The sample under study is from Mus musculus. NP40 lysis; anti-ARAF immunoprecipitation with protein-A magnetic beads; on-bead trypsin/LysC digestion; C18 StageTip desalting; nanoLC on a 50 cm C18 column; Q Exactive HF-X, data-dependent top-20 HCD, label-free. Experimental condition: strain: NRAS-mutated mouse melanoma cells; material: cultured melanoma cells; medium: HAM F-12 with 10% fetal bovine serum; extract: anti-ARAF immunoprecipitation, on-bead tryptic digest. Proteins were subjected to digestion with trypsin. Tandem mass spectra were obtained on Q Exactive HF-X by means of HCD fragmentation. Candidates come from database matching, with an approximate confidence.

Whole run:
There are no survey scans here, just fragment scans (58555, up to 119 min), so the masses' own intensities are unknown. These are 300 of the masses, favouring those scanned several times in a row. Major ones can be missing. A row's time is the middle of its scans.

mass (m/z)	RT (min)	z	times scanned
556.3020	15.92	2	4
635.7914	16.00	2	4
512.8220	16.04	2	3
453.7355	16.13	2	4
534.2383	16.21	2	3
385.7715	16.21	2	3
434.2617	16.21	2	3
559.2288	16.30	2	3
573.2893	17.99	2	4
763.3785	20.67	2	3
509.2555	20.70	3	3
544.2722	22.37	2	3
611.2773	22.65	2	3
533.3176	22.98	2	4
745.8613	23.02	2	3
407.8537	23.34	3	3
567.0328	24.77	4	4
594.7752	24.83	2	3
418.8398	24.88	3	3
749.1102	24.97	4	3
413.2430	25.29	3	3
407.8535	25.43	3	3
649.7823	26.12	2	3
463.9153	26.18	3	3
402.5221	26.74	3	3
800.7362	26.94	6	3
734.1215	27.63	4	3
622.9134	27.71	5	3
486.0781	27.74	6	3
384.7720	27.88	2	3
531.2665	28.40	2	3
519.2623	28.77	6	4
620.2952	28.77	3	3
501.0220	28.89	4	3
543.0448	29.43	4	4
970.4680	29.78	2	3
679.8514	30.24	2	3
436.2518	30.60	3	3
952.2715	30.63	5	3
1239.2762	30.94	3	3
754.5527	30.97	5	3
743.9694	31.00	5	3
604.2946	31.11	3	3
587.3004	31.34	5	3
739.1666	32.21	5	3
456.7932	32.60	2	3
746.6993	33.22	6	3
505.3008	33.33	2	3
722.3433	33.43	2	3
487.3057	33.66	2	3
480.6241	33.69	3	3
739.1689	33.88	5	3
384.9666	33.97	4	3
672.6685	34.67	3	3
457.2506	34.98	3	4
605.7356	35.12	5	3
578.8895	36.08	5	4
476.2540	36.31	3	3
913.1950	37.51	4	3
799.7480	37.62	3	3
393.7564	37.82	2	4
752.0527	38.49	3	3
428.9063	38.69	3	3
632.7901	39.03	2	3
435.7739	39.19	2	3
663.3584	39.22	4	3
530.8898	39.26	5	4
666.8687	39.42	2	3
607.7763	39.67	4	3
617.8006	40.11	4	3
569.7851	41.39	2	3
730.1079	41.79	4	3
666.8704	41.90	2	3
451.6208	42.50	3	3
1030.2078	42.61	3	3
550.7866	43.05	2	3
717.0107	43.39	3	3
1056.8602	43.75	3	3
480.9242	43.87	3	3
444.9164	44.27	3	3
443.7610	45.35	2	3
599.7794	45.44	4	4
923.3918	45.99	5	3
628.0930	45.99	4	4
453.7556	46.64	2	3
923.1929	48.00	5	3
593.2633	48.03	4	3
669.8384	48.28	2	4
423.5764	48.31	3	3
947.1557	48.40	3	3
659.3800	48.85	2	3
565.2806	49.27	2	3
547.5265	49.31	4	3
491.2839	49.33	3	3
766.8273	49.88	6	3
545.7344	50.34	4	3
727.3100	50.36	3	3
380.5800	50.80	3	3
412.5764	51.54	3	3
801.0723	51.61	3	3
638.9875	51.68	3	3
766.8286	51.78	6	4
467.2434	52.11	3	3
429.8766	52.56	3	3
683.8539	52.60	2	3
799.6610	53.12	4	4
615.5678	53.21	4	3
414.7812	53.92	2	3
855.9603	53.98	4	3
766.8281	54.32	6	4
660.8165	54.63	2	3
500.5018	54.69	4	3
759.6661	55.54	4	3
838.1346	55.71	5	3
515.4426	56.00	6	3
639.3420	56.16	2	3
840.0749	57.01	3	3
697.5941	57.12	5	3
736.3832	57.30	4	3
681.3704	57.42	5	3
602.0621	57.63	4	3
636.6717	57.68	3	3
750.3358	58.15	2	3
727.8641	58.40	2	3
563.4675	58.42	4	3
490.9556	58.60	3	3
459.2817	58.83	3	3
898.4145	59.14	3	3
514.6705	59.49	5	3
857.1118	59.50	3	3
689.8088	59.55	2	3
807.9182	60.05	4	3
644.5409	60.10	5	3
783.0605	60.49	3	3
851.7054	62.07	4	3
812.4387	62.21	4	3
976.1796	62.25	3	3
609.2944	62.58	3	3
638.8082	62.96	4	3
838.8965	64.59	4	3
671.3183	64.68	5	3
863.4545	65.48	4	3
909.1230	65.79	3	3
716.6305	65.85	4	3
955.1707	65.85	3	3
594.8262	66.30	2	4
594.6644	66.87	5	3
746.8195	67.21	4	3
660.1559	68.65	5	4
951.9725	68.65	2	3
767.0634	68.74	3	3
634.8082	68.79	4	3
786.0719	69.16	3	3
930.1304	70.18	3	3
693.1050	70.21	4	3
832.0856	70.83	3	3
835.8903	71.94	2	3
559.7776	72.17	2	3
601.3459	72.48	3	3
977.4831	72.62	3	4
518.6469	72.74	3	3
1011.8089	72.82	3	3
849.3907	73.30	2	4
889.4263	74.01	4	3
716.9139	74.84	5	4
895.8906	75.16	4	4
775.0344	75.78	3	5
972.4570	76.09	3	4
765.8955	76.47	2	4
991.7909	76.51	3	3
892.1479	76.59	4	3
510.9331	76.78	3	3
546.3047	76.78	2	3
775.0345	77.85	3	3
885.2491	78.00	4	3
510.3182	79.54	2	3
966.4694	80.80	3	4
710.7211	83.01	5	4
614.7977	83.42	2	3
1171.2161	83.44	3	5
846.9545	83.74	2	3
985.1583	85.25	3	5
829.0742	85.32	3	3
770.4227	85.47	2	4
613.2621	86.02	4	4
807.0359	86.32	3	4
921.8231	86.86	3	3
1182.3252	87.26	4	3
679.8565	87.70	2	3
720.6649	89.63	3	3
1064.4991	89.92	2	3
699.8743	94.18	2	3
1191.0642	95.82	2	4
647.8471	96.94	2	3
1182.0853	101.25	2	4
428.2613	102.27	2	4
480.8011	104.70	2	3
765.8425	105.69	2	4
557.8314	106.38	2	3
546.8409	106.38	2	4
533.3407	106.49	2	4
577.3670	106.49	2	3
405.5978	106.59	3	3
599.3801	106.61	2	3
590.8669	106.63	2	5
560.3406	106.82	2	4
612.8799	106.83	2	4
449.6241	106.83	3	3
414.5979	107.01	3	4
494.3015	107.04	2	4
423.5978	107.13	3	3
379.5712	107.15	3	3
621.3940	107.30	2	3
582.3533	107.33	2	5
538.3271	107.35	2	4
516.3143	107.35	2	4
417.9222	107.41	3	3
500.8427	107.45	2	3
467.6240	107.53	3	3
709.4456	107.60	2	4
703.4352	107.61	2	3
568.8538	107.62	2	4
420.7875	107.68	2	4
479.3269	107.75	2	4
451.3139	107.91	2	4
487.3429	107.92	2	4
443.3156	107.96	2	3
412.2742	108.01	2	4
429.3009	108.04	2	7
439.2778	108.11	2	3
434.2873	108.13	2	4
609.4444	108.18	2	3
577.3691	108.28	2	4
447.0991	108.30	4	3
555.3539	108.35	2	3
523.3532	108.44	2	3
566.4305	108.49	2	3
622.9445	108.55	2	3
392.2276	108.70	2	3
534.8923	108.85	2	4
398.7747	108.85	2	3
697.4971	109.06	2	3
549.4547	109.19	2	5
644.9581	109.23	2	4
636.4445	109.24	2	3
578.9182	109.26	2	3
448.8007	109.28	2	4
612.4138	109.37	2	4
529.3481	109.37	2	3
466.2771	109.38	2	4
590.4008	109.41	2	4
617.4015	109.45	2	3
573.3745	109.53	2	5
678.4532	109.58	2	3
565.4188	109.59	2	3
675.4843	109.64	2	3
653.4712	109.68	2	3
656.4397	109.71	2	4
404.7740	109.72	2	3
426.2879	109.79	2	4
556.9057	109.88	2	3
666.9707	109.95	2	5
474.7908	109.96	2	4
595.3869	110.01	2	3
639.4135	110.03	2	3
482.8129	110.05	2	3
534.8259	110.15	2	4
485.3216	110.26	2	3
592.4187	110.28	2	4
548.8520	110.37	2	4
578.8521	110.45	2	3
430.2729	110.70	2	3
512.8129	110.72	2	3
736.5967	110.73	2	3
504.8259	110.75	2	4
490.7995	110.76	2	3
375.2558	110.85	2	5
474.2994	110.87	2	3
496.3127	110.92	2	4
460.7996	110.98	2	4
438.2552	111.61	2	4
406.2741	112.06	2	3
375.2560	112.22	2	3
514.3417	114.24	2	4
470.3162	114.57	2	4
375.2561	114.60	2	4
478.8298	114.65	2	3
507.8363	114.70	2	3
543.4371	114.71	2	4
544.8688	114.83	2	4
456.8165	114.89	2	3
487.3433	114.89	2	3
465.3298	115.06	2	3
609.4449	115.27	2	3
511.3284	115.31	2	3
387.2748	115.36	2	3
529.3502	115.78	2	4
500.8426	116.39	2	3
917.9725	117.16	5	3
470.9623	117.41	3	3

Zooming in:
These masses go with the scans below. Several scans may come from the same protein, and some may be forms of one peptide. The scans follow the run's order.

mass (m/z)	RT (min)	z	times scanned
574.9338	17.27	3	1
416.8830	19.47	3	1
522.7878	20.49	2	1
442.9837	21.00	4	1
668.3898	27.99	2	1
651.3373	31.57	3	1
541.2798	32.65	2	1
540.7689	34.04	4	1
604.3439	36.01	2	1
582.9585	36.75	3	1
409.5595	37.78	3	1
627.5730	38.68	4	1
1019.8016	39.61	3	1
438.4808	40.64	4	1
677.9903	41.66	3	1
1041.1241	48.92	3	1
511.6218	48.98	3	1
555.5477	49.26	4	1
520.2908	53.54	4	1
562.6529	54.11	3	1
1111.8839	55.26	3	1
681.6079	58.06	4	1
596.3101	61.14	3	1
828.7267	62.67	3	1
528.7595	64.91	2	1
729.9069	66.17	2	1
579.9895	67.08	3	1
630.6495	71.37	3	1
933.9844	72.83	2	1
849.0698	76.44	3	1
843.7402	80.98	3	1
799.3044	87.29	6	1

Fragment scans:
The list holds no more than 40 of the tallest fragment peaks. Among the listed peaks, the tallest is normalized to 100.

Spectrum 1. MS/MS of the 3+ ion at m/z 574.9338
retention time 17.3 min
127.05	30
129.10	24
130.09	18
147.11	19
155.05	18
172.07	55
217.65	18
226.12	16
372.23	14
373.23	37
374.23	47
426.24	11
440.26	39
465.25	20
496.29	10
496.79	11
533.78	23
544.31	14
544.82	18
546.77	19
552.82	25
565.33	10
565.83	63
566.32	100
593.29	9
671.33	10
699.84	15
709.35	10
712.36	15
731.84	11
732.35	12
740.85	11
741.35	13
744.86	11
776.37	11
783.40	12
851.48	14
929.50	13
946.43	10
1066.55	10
Fragment assignments: 147.11 = y1 +K, 929.50 = y7, 465.25 = y7++, 1066.55 = y8 +H, 533.78 = y8++, 740.85 = y12++, 776.37 = y13++ +A, 172.07 = b2 +GN, 129.10 = y1-H2O, 130.09 = y1-NH3, 731.84 = y12-H2O++, 155.05 = b2-NH3, 544.31 = int HHRI, 732.35 = y12-H2O++ isotope, 741.35 = y12++ isotope
Best hit: GNAGGM[+15.9949]H[+15.9949]HHRINFDK
Assignment confidence: 40%
Lower-ranked matches: none of these [60%]

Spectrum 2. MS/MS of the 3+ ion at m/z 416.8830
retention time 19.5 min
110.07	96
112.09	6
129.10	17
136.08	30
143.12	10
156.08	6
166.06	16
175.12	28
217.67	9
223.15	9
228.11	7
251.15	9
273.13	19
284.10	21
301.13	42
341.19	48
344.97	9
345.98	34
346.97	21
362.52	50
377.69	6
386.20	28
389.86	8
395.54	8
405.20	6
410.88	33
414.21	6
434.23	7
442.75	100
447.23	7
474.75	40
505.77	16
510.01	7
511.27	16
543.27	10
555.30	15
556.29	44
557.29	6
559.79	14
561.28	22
Fragment assignments: 175.12 = y1 +R, 555.30 = y4 +PWP, 505.77 = y8++, 556.29 = y9++ +T, 410.88 = parent-H2O+++, 110.07 = imm(H), 112.09 = imm(R-NH3)
Best hit: HTQNGRPWPR
Assignment confidence: 90%
Lower-ranked matches: none

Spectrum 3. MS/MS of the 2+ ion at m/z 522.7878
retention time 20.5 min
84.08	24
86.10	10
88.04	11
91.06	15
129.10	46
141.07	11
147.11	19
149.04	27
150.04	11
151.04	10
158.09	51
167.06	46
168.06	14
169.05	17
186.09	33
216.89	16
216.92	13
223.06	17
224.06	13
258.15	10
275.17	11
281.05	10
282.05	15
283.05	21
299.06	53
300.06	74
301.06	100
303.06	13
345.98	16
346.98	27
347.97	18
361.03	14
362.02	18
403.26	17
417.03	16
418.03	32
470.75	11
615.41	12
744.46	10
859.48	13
Fragment assignments: 147.11 = y1 +K, 275.17 = y2 +Q, 403.26 = y3 +K, 615.41 = y5 +LV, 744.46 = y6 +E, 859.48 = y7 +D, 186.09 = b2 +NA, 129.10 = y1-H2O, 258.15 = y2-NH3, 158.09 = a2, 84.08 = imm(K-NH3), 86.10 = imm(L/I), 88.04 = imm(D)
Best hit: NADELVKQK
Assignment confidence: 99%
Lower-ranked matches: none

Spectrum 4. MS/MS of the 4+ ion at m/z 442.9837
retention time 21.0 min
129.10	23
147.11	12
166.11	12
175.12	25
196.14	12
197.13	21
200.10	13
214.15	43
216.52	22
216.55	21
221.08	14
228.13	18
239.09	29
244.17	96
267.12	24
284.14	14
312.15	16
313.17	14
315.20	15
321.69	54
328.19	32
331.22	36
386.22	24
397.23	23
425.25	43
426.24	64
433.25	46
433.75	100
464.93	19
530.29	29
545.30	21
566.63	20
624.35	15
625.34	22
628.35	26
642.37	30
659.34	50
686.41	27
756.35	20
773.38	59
Fragment assignments: 147.11 = y1 +K, 659.34 = y6, 628.35 = y11++, 464.93 = y12+++ +H, 566.63 = y15+++ +GM[+15.9949]T, 129.10 = y1-H2O
Best hit: AGM[+15.9949]THIVREVDRPGSK
Assignment confidence: 90%
Lower-ranked matches: none

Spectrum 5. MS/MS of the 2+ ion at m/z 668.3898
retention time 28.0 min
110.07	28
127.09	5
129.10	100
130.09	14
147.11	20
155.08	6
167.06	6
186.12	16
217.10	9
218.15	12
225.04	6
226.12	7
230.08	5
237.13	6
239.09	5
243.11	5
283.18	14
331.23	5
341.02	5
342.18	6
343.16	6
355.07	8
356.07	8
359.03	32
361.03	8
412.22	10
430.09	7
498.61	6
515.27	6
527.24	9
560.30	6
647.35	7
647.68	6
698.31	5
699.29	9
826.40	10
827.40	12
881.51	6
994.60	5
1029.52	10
Fragment assignments: 147.11 = y1 +K, 881.51 = y7, 994.60 = y8 +I, 342.18 = b3 +VNQ, 129.10 = y1-H2O, 130.09 = y1-NH3, 186.12 = a2, 110.07 = imm(H)
Best hit: VNQIQDHLLKK
Assignment confidence: 90%
Lower-ranked matches: none

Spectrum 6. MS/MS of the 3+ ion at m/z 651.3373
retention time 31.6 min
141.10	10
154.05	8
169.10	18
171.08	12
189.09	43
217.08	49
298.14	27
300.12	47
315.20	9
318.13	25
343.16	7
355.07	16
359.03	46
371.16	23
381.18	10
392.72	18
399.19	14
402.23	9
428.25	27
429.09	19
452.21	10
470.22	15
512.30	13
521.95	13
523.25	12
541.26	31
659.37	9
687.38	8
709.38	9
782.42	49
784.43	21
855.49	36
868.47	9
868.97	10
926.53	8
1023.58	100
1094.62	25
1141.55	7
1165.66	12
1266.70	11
Fragment assignments: 315.20 = y3 +PAK, 402.23 = y4 +S, 659.37 = y6 +EK, 855.49 = y8 +PV, 428.25 = y8++, 926.53 = y9 +A, 1023.58 = y10 +P, 512.30 = y10++, 1094.62 = y11 +A, 1165.66 = y12 +A, 1266.70 = y13 +T, 782.42 = y16++ +PAE, 868.47 = y18++ +TA, 217.08 = b2 +SE, 318.13 = b3 +T, 300.12 = b3-H2O, 371.16 = b4-H2O, 189.09 = a2, 141.10 = int AP-CO, 169.10 = int AP, 298.14 = int PAE, 399.19 = int ETAP, 470.22 = int PAETA, 541.26 = int PAETAA, 868.97 = y18++ isotope
Best hit: SETAPAETAAPAPVEKSPAK
Assignment confidence: 99%
Lower-ranked matches: none

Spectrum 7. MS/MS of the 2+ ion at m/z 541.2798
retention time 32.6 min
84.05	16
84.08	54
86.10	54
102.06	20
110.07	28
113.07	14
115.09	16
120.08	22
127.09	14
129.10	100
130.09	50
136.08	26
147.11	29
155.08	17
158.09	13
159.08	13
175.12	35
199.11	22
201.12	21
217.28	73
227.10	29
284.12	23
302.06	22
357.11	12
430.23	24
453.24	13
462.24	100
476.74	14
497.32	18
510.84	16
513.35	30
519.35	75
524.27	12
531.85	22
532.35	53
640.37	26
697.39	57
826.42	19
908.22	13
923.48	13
Fragment assignments: 147.11 = y1 +K, 430.23 = y4 +GPE, 640.37 = y6 +PL, 697.39 = y7 +G, 826.42 = y8 +E, 923.48 = y9 +P, 462.24 = y9++, 159.08 = b2 +TG, 129.10 = y1-H2O, 130.09 = y1-NH3, 453.24 = y9-H2O++, 284.12 = int GPE, 84.05 = imm(E-H2O), 84.08 = imm(K-NH3), 86.10 = imm(L/I), 102.06 = imm(E)
Best hit: TGPEGPLGPEK
Assignment confidence: 99%
Lower-ranked matches: none

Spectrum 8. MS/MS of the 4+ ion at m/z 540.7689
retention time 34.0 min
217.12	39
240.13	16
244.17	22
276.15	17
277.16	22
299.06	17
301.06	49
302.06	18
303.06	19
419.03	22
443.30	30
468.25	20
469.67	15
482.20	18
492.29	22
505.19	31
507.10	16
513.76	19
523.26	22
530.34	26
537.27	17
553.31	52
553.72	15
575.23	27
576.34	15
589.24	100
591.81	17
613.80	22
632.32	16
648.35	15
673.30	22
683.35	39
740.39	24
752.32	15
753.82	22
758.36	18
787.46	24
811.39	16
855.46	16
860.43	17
Fragment assignments: 443.30 = y4, 787.46 = y7 +EKS, 492.29 = y9++ +PV, 576.34 = y11++ +PA
Best hit: S[+79.9663]ETAPAETAAPAPVEKSPAKK
Assignment confidence: 50%
Lower-ranked matches: SET[+79.9663]APAETAAPAPVEKSPAKK [10%]; SETAPAET[+79.9663]AAPAPVEKSPAKK [10%]; none of these [30%]
Localization is not certain.

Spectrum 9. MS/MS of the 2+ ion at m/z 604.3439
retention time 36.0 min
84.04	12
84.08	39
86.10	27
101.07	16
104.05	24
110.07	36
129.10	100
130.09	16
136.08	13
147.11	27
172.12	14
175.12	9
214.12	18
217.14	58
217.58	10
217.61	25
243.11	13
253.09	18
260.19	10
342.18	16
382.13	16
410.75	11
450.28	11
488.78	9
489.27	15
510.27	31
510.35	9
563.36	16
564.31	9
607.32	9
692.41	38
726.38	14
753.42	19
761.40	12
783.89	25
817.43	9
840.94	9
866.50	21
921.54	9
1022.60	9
Compared with scan 5, this peptide measures about 128.09 Da lighter. The peaks in common include that scan's b3 and y1. Moved by the same mass: scan 5's y7 to 753.42 (y6 here), y8 to 866.50 (y7 here).
Fragment assignments: 147.11 = y1 +K, 260.19 = y2 +L, 510.35 = y4 +HL, 753.42 = y6 +QD, 866.50 = y7 +I, 214.12 = b2 +VN, 342.18 = b3 +Q, 129.10 = y1-H2O, 130.09 = y1-NH3, 488.78 = y8-H2O++, 489.27 = y8-NH3++, 84.04 = imm(Q-NH3), 84.08 = imm(K-NH3), 86.10 = imm(L/I), 101.07 = imm(Q), 110.07 = imm(H)
Best hit: VNQIQDHLLK
Assignment confidence: 99%
Lower-ranked matches: none
Likely interfering peptide: MLDHEYTTKEIFRK/3 at m/z 604.31, with 450.28 = y3, 563.36 = y4, 692.41 = y5, 1022.60 = y8

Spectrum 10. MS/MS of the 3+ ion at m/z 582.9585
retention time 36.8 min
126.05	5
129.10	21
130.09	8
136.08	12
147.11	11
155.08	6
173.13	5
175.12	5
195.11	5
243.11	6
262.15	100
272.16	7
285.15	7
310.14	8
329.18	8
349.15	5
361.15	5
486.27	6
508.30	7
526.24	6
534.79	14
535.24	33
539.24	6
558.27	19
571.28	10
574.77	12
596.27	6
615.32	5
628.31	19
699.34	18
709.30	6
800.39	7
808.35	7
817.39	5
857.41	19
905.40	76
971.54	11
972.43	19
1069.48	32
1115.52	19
Fragment assignments: 147.11 = y1 +K, 1115.52 = y9, 558.27 = y9++, 817.39 = y14++, 285.15 = b3 +LGN, 129.10 = y1-H2O, 130.09 = y1-NH3, 615.32 = b6-NH3, 136.08 = imm(Y)
Best hit: LGNAYLPSYHHSPYK
Assignment confidence: 90%
Lower-ranked matches: none

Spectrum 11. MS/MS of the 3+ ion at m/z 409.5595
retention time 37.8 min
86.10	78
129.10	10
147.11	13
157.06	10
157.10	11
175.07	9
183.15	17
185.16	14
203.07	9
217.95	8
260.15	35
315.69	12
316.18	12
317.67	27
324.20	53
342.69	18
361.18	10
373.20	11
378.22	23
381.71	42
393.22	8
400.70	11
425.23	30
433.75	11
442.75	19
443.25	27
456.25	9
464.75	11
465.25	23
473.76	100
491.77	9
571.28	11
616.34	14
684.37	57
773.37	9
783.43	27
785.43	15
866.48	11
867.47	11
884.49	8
Fragment assignments: 393.22 = y3 +AFR, 773.37 = y6 +DHQ, 185.16 = a2, 86.10 = imm(L/I)
Best hit: LVLQDHQAFR
Assignment confidence: 60%
Lower-ranked matches: none of these [40%]

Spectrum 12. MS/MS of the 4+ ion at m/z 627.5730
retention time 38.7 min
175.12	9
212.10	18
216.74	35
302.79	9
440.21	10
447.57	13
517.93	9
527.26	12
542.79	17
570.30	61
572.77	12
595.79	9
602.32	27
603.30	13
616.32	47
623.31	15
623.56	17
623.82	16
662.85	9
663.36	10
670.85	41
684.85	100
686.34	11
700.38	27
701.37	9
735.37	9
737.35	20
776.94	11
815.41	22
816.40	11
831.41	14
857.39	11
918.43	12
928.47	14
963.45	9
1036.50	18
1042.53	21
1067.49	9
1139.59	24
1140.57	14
Fragment assignments: 175.12 = y1 +R, 700.38 = y5, 815.41 = y6 +D, 1042.53 = y8 +NL, 1139.59 = y9 +P, 570.30 = y9++, 517.93 = y12+++ +QFH, 542.79 = b9++, 616.32 = b10++ +F, 684.85 = b11++ +H, 527.26 = b13+++ +PN, 603.30 = b15+++ +LD, 623.31 = parent-NH3++++, 212.10 = int NP, 440.21 = int PNLD, 623.56 = parent-NH3++++ isotope, 623.82 = parent-NH3++++ 2nd isotope
Best hit: RNPRPATYQFHPNLDYYKAR
Assignment confidence: 90%
Lower-ranked matches: none

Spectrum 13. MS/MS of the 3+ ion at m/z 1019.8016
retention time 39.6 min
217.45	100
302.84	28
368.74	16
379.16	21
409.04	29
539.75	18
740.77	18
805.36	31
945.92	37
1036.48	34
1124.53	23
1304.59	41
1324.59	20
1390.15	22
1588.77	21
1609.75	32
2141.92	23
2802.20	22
Fragment assignments: 1036.48 = y10, 1324.59 = y13 +NSS, 805.36 = y16++ +PST, 945.92 = y19++ +PPS, 1304.59 = y26++, 379.16 = b3 +QSY
Best hit: QSYAPAPHPM[+15.9949]APPSPSTNSSSNSSGEQLSK
Assignment confidence: 60%
Lower-ranked matches: none of these [40%]

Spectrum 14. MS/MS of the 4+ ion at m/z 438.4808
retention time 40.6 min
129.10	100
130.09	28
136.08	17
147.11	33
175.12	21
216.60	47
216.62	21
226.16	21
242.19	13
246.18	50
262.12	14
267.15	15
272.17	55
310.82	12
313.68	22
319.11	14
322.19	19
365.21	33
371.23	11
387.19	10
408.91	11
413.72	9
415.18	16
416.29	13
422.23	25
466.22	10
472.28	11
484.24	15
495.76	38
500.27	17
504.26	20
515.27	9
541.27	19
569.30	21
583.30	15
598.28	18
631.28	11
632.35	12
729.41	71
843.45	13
Fragment assignments: 147.11 = y1 +K, 246.18 = y2 +V, 504.26 = y4 +EE, 632.35 = y5 +K, 729.41 = y6 +P, 365.21 = y6++, 843.45 = y7 +N, 422.23 = y7++, 495.76 = y8++ +F, 569.30 = y9++ +F, 242.19 = b2 +LK, 371.23 = b3 +E, 500.27 = b4 +E, 129.10 = y1-H2O, 130.09 = y1-NH3, 413.72 = y7-NH3++, 226.16 = int PK, 262.12 = int NF, 387.19 = int KEE, 484.24 = int PKEE, 583.30 = int PKEEV
Best hit: LKEENFFNPKEEVK
Assignment confidence: 99%
Lower-ranked matches: none

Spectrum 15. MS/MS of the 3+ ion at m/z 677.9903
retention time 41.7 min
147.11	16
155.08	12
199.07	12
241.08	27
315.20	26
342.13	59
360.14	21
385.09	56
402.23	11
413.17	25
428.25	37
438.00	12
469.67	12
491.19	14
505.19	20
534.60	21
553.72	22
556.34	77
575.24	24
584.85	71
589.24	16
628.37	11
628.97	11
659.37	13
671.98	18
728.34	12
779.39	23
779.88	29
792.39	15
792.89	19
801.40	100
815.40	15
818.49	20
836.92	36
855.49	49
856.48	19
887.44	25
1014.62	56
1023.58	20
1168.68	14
Compared with scan 6, the neutral mass is about 79.96 Da heavier. Shared peaks include scan 6's y3, y4, y6, y8, y8++ and y10.
Fragment assignments: 147.11 = y1 +K, 315.20 = y3 +PA, 402.23 = y4 +S, 659.37 = y6 +EK, 855.49 = y8 +PV, 428.25 = y8++, 1023.58 = y10 +PA, 199.07 = b2-H3PO4, 671.98 = parent-H2O+++
Best hit: S[+79.9663]ETAPAETAAPAPVEKSPAK
Assignment confidence: 75%
Lower-ranked matches: SET[+79.9663]APAETAAPAPVEKSPAK [5%]; none of these [20%]
Localization is not certain.

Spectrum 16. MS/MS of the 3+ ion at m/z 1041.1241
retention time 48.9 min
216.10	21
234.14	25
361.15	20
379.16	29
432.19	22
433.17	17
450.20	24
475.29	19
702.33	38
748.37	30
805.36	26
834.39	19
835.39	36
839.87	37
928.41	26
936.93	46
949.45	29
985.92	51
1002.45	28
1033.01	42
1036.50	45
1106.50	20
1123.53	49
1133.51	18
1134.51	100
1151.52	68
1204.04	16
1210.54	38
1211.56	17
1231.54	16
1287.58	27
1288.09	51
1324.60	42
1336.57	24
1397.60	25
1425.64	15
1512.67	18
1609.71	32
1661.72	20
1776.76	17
Fragment assignments: 234.14 = y2 +SK, 475.29 = y4 +QL, 748.37 = y7 +SGE, 1036.50 = y10 +SNS, 1123.53 = y11 +S, 1210.54 = y12 +S, 1324.60 = y13 +N, 1425.64 = y14 +T, 1512.67 = y15 +S, 805.36 = y16++ +P, 1776.76 = y17 +S[+79.9663], 985.92 = y19++ +PP, 1336.57 = y26++, 216.10 = b2 +QS, 379.16 = b3 +Y, 450.20 = b4 +A, 949.45 = b9, 1151.52 = b11 +MA, 1609.71 = b15, 1106.50 = y11-NH3, 936.93 = y19-H3PO4++, 1287.58 = y26-H3PO4++, 361.15 = b3-H2O, 432.19 = b4-H2O, 433.17 = b4-NH3, 834.39 = b8-H2O, 1133.51 = b11-H2O, 1134.51 = b11-NH3, 1231.54 = b12-NH3, 839.87 = b16-H2O++, 1288.09 = y26-H3PO4++ isotope
Best hit: QSYAPAPHPMAPPS[+79.9663]PSTNSSSNSSGEQLSK
Assignment confidence: 98%
Lower-ranked matches: none

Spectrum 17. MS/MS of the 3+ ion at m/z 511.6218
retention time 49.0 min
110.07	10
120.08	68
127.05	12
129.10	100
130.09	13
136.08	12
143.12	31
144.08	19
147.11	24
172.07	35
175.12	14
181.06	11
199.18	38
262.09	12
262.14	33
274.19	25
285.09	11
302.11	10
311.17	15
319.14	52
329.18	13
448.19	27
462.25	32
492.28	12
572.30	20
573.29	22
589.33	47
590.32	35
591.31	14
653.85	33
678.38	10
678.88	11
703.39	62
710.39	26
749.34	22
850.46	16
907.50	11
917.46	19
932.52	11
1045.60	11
Fragment assignments: 147.11 = y1 +K, 492.28 = y4 +PFT, 589.33 = y5 +P, 932.52 = y8 +TKN, 1045.60 = y9 +L, 653.85 = y11++ +NM[+15.9949], 710.39 = y12++ +L, 129.10 = y1-H2O, 130.09 = y1-NH3, 572.30 = y5-NH3, 199.18 = a2, 120.08 = imm(F)
Best hit: ILNM[+15.9949]LTKNPPFTK
Assignment confidence: 99%
Lower-ranked matches: none

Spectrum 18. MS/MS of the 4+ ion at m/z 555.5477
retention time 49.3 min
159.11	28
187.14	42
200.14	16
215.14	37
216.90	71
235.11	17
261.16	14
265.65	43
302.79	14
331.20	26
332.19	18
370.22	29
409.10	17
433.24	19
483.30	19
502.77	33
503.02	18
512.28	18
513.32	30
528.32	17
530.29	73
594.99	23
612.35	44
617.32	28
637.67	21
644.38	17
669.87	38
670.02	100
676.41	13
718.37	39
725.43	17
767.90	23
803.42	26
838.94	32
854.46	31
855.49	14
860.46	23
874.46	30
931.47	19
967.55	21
Fragment assignments: 433.24 = y4, 530.29 = y5 +P, 265.65 = y5++, 617.32 = y6 +S, 718.37 = y7 +T, 370.22 = b3 +RNV, 483.30 = b4 +L, 612.35 = b5 +E, 725.43 = b6 +L, 854.46 = b7 +E, 967.55 = b8 +I, 669.87 = b11++ +KQD, 512.28 = y5-H2O
Best hit: RNVLELEIKQDYTSPGTQK
Assignment confidence: 99%
Lower-ranked matches: none

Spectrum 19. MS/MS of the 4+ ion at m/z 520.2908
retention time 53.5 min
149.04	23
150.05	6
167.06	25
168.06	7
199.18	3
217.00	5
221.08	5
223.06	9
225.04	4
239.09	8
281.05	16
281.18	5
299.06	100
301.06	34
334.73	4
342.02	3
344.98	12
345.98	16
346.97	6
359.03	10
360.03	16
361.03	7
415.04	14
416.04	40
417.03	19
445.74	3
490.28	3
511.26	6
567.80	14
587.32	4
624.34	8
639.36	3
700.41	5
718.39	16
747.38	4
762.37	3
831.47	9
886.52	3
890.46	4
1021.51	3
Fragment assignments: nothing assigned
Best hit: no peptide assigned

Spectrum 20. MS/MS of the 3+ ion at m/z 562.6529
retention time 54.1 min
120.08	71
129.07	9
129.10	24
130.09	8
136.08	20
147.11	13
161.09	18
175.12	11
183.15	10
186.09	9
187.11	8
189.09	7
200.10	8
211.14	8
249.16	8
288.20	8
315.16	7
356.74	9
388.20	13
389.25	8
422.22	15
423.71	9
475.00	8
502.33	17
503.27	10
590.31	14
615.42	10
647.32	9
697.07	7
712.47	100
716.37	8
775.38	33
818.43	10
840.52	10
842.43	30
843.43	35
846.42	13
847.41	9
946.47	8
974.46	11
Fragment assignments: 175.12 = y1 +R, 288.20 = y2 +L, 389.25 = y3 +T, 502.33 = y4 +L, 615.42 = y5 +L, 712.47 = y6 +P, 356.74 = y6++, 840.52 = y7 +Q, 503.27 = b5, 590.31 = b6 +S, 647.32 = b7 +G, 775.38 = b8 +Q, 388.20 = b8++, 846.42 = b9 +A, 423.71 = b9++, 974.46 = b10 +Q, 315.16 = b7-H2O++, 818.43 = a9, 129.07 = int GA, 183.15 = int PL-CO, 186.09 = int GQ, 200.10 = int QA, 211.14 = int PL, 120.08 = imm(F)
Best hit: ARGAFSGQAQPLLTLR
Assignment confidence: 99%
Lower-ranked matches: none

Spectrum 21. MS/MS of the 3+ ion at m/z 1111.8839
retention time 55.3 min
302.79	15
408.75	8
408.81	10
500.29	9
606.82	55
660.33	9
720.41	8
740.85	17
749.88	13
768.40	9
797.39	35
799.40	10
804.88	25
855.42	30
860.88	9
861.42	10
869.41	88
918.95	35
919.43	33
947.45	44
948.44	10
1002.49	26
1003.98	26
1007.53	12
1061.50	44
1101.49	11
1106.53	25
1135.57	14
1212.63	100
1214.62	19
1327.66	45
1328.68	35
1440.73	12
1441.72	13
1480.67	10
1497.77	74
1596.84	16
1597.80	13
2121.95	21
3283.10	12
Fragment assignments: 768.40 = y6, 855.42 = y7 +S, 1002.49 = y8 +F, 1212.63 = y10 +PL, 606.82 = y10++, 1327.66 = y11 +D, 1440.73 = y12 +I, 1497.77 = y13 +G, 1596.84 = y14 +V, 660.33 = b6, 797.39 = b7 +H, 1007.53 = b9 +PL, 1135.57 = b10 +Q, 740.85 = b13++ +SEE, 804.88 = b14++ +Q, 869.41 = b15++ +E, 918.95 = b16++ +V, 947.45 = b17++ +G, 1003.98 = b18++ +I, 1061.50 = b19++ +D, 500.29 = y4-H2O, 860.88 = b15-NH3++, 1441.72 = y12 isotope
Best hit: SVSETRHPLQSEEQEVGIDPLFSYSNKTR
Assignment confidence: 99%
Lower-ranked matches: none

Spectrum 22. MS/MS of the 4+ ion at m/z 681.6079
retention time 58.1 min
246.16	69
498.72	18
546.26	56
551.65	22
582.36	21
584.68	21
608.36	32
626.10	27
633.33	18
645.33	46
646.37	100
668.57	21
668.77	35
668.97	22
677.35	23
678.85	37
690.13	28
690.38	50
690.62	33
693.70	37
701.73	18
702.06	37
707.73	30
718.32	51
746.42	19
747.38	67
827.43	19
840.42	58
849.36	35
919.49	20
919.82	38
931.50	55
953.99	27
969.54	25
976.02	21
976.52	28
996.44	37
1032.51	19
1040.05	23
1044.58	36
Fragment assignments: 246.16 = y2 +AR, 546.26 = y5 +GQD, 645.33 = y6 +V, 678.85 = y13++, 747.38 = y14++ +H, 840.42 = y15++ +W, 953.99 = y18++ +GGI, 633.33 = b5, 746.42 = b6 +L, 931.50 = b9 +AGG, 1044.58 = b10 +I, 976.02 = b18++, 1040.05 = b19++ +Q, 693.70 = b19+++, 677.35 = parent-NH3++++, 976.52 = b18++ isotope
Best hit: IREFSLAGGIWHGRAEGLQVGQDAR
Assignment confidence: 99%
Lower-ranked matches: none

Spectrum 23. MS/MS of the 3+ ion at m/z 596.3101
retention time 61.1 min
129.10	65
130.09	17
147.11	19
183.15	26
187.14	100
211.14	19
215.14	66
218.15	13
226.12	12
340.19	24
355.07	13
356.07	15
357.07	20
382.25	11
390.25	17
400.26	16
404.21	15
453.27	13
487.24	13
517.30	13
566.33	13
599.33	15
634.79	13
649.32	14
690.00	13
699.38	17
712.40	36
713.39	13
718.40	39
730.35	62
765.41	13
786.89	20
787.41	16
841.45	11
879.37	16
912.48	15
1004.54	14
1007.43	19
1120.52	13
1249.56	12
Fragment assignments: 147.11 = y1 +K, 390.25 = y3 +SR, 649.32 = y6 +GSD, 879.37 = y8 +DD, 1007.43 = y9 +Q, 1120.52 = y10 +L, 1249.56 = y11 +E, 730.35 = y13++ +PL, 487.24 = y13+++, 786.89 = y14++ +L, 215.14 = b2 +TL, 129.10 = y1-H2O, 130.09 = y1-NH3, 187.14 = a2, 183.15 = int LP-CO, 211.14 = int LP, 340.19 = int PLE, 453.27 = int LPLE
Best hit: TLLPLELQDDGSDSRK
Assignment confidence: 99%
Lower-ranked matches: none

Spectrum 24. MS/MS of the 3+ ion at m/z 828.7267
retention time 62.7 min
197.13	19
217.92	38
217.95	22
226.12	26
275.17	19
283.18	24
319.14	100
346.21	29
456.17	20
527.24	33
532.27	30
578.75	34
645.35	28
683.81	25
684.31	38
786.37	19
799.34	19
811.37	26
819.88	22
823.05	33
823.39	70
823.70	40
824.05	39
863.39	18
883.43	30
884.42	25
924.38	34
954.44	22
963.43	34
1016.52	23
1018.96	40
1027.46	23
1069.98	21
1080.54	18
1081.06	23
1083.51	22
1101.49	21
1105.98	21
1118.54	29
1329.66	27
Fragment assignments: nothing assigned
Best hit: unassigned

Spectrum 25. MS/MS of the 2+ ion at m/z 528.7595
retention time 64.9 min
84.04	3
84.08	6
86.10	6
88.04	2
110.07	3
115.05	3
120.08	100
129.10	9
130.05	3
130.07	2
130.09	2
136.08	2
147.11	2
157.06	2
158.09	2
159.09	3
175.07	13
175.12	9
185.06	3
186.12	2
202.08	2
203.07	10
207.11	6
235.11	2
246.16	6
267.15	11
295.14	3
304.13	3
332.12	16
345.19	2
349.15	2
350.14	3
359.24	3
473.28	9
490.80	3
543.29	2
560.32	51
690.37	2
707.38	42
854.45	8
Fragment assignments: 175.12 = y1 +R, 246.16 = y2 +A, 359.24 = y3 +I, 473.28 = y4 +N, 560.32 = y5 +S, 707.38 = y6 +F, 854.45 = y7 +F, 203.07 = b2 +DS, 350.14 = b3 +F, 158.09 = y1-NH3, 543.29 = y5-NH3, 345.19 = y6-H2O++, 185.06 = b2-H2O, 332.12 = b3-H2O, 88.04 = a1, 175.07 = a2, 202.08 = int SN, 207.11 = int SF-CO, 235.11 = int SF, 267.15 = int FF-CO, 295.14 = int FF, 349.15 = int FSN, 86.10 = imm(L/I), 120.08 = imm(F)
Best hit: DSFFSNIAR
Assignment confidence: 99%
Lower-ranked matches: none

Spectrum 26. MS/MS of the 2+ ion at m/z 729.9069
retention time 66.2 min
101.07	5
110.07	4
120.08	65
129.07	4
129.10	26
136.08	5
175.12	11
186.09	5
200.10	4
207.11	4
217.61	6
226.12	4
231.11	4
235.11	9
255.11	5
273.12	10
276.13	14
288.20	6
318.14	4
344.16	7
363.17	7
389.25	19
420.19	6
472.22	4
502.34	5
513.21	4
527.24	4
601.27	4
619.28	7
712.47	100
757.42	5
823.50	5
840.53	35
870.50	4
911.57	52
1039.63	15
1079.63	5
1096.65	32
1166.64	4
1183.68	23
Relative to scan 20, this peptide measures about 227.14 Da lighter. Recurring here: scan 20's y1, y2, y3, y4, y6 and y7. Shifted by that mass: scan 20's b5 to 276.13 (b3 here), b6 to 363.17 (b4 here), b7 to 420.19 (b5 here), b9 to 619.28 (b7 here).
Fragment assignments: 175.12 = y1 +R, 288.20 = y2 +L, 389.25 = y3 +T, 502.34 = y4 +L, 712.47 = y6 +PL, 840.53 = y7 +Q, 911.57 = y8 +A, 1039.63 = y9 +Q, 1096.65 = y10 +G, 1183.68 = y11 +S, 129.07 = b2 +GA, 276.13 = b3 +F, 363.17 = b4 +S, 420.19 = b5 +G, 619.28 = b7 +QA, 823.50 = y7-NH3, 1079.63 = y10-NH3, 1166.64 = y11-NH3, 601.27 = b7-H2O, 101.07 = a2, 186.09 = int GQ, 200.10 = int QA, 207.11 = int FS-CO, 226.12 = int QP, 235.11 = int FS, 255.11 = int SGQ-H2O, 273.12 = int SGQ, 344.16 = int SGQA, 120.08 = imm(F)
Best hit: GAFSGQAQPLLTLR
Assignment confidence: 99%
Lower-ranked matches: none

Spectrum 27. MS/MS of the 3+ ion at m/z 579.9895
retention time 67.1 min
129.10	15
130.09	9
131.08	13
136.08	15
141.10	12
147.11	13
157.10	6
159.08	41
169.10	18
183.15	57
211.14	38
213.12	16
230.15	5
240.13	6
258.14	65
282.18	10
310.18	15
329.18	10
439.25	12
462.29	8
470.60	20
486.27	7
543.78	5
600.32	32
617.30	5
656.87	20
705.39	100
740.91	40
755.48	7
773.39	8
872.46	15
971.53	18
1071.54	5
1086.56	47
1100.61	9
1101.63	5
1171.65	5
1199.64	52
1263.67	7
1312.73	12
Fragment assignments: 147.11 = y1 +K, 310.18 = y2 +Y, 617.30 = y5 +SGY, 773.39 = y6 +R, 872.46 = y7 +V, 971.53 = y8 +V, 486.27 = y8++, 1086.56 = y9 +D, 543.78 = y9++, 1199.64 = y10 +I, 600.32 = y10++, 1312.73 = y11 +I, 656.87 = y11++, 705.39 = y12++ +P, 740.91 = y13++ +A, 159.08 = b2 +TG, 258.14 = b3 +V, 329.18 = b4 +A, 129.10 = y1-H2O, 130.09 = y1-NH3, 240.13 = b3-H2O, 131.08 = a2, 230.15 = a3, 141.10 = int AP-CO, 157.10 = int GV, 169.10 = int AP, 183.15 = int PI-CO, 211.14 = int PI, 282.18 = int API, 439.25 = int PIID, 136.08 = imm(Y)
Best hit: TGVAPIIDVVRSGYYK
Assignment confidence: 99%
Lower-ranked matches: none

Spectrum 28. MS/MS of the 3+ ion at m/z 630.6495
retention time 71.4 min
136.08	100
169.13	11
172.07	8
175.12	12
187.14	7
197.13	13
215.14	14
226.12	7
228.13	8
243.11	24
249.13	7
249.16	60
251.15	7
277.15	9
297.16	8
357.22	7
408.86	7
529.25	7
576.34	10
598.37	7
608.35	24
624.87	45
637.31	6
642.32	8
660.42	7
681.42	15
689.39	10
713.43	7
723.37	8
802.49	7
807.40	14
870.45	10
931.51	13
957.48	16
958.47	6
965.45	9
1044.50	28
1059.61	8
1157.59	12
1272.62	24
Fragment assignments: 608.35 = y5, 723.37 = y6 +D, 870.45 = y7 +F, 957.48 = y8 +S, 1044.50 = y9 +S, 1157.59 = y10 +L, 1272.62 = y11 +D, 807.40 = y15++, 277.15 = b2 +YL, 249.16 = a2, 172.07 = int GN, 243.11 = int GNA, 136.08 = imm(Y)
Best hit: YLGNAVDLSSFDFRTGK
Assignment confidence: 99%
Lower-ranked matches: none

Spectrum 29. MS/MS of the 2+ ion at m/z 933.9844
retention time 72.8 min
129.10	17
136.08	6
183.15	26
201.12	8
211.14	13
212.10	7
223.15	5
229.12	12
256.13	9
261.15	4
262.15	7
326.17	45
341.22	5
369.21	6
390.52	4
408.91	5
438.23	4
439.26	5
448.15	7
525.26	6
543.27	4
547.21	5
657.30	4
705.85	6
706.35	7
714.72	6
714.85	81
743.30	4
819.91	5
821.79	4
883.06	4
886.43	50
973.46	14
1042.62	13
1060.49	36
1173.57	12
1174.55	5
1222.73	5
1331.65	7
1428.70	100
Fragment assignments: 262.15 = y2 +SR, 886.43 = y9, 973.46 = y10 +S, 1060.49 = y11 +S, 1173.57 = y12 +I, 1331.65 = y14 +GT, 1428.70 = y15 +P, 714.85 = y15++, 819.91 = y17++ +PI, 229.12 = b2 +DL, 326.17 = b3 +P, 439.26 = b4 +I, 705.85 = y15-H2O++, 706.35 = y15-NH3++, 201.12 = a2, 183.15 = int LP-CO, 211.14 = int LP, 212.10 = int PGG, 256.13 = int PGT, 369.21 = int IPGT, 543.27 = int PGTISS
Best hit: DLPIPGTISSPGGGNLESR
Assignment confidence: 99%
Lower-ranked matches: none

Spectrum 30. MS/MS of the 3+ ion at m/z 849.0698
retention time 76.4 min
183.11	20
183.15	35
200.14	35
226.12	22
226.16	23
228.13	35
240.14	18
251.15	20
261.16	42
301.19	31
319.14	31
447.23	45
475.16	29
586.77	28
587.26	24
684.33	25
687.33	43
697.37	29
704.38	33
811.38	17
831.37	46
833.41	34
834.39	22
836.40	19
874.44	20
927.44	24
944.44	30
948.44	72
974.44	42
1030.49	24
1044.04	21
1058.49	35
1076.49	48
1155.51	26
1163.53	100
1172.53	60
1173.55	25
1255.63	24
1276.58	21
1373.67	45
Fragment assignments: 261.16 = y2 +NK, 447.23 = y3 +W, 704.38 = y6 +GSL, 833.41 = y7 +E, 948.44 = y8 +D, 1076.49 = y9 +Q, 1163.53 = y10 +S, 1373.67 = y12 +PL, 687.33 = y12++, 1173.55 = y20++, 684.33 = b7, 831.37 = b8 +M[+15.9949], 944.44 = b9 +I, 1058.49 = b10 +N, 1172.53 = b11 +N, 1155.51 = b11-NH3, 1030.49 = a10, 200.14 = int IN-CO, 228.13 = int IN
Best hit: AAGQQDLM[+15.9949]INNPLSQDEGSLWNK
Assignment confidence: 99%
Lower-ranked matches: none

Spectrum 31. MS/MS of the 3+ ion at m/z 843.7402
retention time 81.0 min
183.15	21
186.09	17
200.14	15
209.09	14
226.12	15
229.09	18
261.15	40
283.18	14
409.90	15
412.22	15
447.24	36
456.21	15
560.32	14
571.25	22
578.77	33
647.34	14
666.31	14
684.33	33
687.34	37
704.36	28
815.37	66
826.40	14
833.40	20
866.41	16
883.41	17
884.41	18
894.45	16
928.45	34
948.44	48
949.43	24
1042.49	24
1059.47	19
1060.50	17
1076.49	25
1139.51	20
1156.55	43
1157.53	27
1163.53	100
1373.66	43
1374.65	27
Compared with scan 30, the neutral mass is about 15.99 Da lighter. The peaks in common include scan 30's y3, y6, y7, y8, y9, y10, y12 and y12++. Shifted by that mass: that scan's b8 to 815.37, b9 to 928.45, b10 to 1042.49, b11 to 1156.55.
Fragment assignments: 261.15 = y2 +NK, 447.24 = y3 +W, 560.32 = y4 +L, 647.34 = y5 +S, 704.36 = y6 +G, 833.40 = y7 +E, 948.44 = y8 +D, 1076.49 = y9 +Q, 1163.53 = y10 +S, 1373.66 = y12 +PL, 687.34 = y12++, 456.21 = b5, 571.25 = b6 +D, 684.33 = b7 +L, 815.37 = b8 +M, 928.45 = b9 +I, 1042.49 = b10 +N, 1156.55 = b11 +N, 1059.47 = y9-NH3, 666.31 = b7-H2O, 1139.51 = b11-NH3, 186.09 = int GQ, 229.09 = int NN, 412.22 = int NPLS
Best hit: AAGQQDLMINNPLSQDEGSLWNK
Assignment confidence: 99%
Lower-ranked matches: none

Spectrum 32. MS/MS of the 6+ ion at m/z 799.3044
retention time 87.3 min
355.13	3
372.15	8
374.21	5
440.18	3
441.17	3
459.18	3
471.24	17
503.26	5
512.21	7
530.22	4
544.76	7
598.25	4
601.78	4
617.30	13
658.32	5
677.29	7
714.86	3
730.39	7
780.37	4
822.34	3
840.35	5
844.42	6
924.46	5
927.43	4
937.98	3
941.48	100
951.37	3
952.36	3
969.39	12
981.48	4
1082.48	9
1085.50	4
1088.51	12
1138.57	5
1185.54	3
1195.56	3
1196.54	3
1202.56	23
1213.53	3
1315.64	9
Fragment assignments: nothing assigned
Best hit: unassigned

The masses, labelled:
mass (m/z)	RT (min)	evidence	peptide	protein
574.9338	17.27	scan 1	GNAGGM[+15.9949]H[+15.9949]HHRINFDK (only a guess)	Rpl27a, if the peptide is right
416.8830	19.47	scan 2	HTQNGRPWPR	Rbms3
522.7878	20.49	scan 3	NADELVKQK	Tcp1
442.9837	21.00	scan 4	AGM[+15.9949]THIVREVDRPGSK	Rpl3
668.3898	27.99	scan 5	VNQIQDHLLKK	Tbc1d5
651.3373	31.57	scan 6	SETAPAETAAPAPVEKSPAK	H1-5
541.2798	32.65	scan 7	TGPEGPLGPEK	Nckap5l
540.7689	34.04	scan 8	S[+79.9663]ETAPAETAAPAPVEKSPAKK (only a guess)	H1-5, if the peptide is right
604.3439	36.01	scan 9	VNQIQDHLLK	Tbc1d5
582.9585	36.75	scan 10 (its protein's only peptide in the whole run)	LGNAYLPSYHHSPYK	Pdzrn3 (rests on one peptide)
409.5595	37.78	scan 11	LVLQDHQAFR (uncertain)	Srcap, if the peptide is right
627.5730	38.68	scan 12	RNPRPATYQFHPNLDYYKAR	Tbc1d5
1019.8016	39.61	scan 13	QSYAPAPHPM[+15.9949]APPSPSTNSSSNSSGEQLSK (uncertain)	Rbms3, if the peptide is right
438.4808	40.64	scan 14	LKEENFFNPKEEVK	Igf2bp2
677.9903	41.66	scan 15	S[+79.9663]ETAPAETAAPAPVEKSPAK (site uncertain)	H1-5
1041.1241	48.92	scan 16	QSYAPAPHPMAPPS[+79.9663]PSTNSSSNSSGEQLSK	Rbms3
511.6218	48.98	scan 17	ILNM[+15.9949]LTKNPPFTK	Taf2
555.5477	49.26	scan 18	RNVLELEIKQDYTSPGTQK	Taf2
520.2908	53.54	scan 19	unknown	-
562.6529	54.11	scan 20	ARGAFSGQAQPLLTLR	Tbc1d5
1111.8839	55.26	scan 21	SVSETRHPLQSEEQEVGIDPLFSYSNKTR	Tbc1d5
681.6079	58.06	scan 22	IREFSLAGGIWHGRAEGLQVGQDAR	Atxn2l (or a close relative)
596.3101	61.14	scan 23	TLLPLELQDDGSDSRK	Vps72
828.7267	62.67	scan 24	unknown	-
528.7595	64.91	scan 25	DSFFSNIAR	Tbc1d5
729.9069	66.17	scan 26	GAFSGQAQPLLTLR	Tbc1d5
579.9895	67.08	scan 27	TGVAPIIDVVRSGYYK	Rpl27a
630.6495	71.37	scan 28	YLGNAVDLSSFDFRTGK	Mbd2
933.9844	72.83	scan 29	DLPIPGTISSPGGGNLESR	Srcap
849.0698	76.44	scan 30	AAGQQDLM[+15.9949]INNPLSQDEGSLWNK	Tbc1d5
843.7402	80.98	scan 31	AAGQQDLMINNPLSQDEGSLWNK	Tbc1d5
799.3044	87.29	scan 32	unknown	-

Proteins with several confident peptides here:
- Scans 2 and 16: 2 peptides of RNA-binding motif, single-stranded-interacting protein 3 (Rbms3, Q8BWL5). These scans cover residues 26-55 and 231-240 of its 431 residues. Scan 13 may belong here too.
- Scans 5, 9, 12, 20, 21, 25, 26, 30 and 31: 8 peptides of TBC1 domain family member 5 (Tbc1d5, Q80XQ2). These scans cover residues 4-32, 130-152, 301-311, 416-435, 587-595 and 745-760 of its 815 residues.
- Scans 17 and 18: 2 peptides of Transcription initiation factor TFIID subunit 2 (Taf2, Q8C176). These scans cover residues 531-549 and 916-928 of its 1104 residues.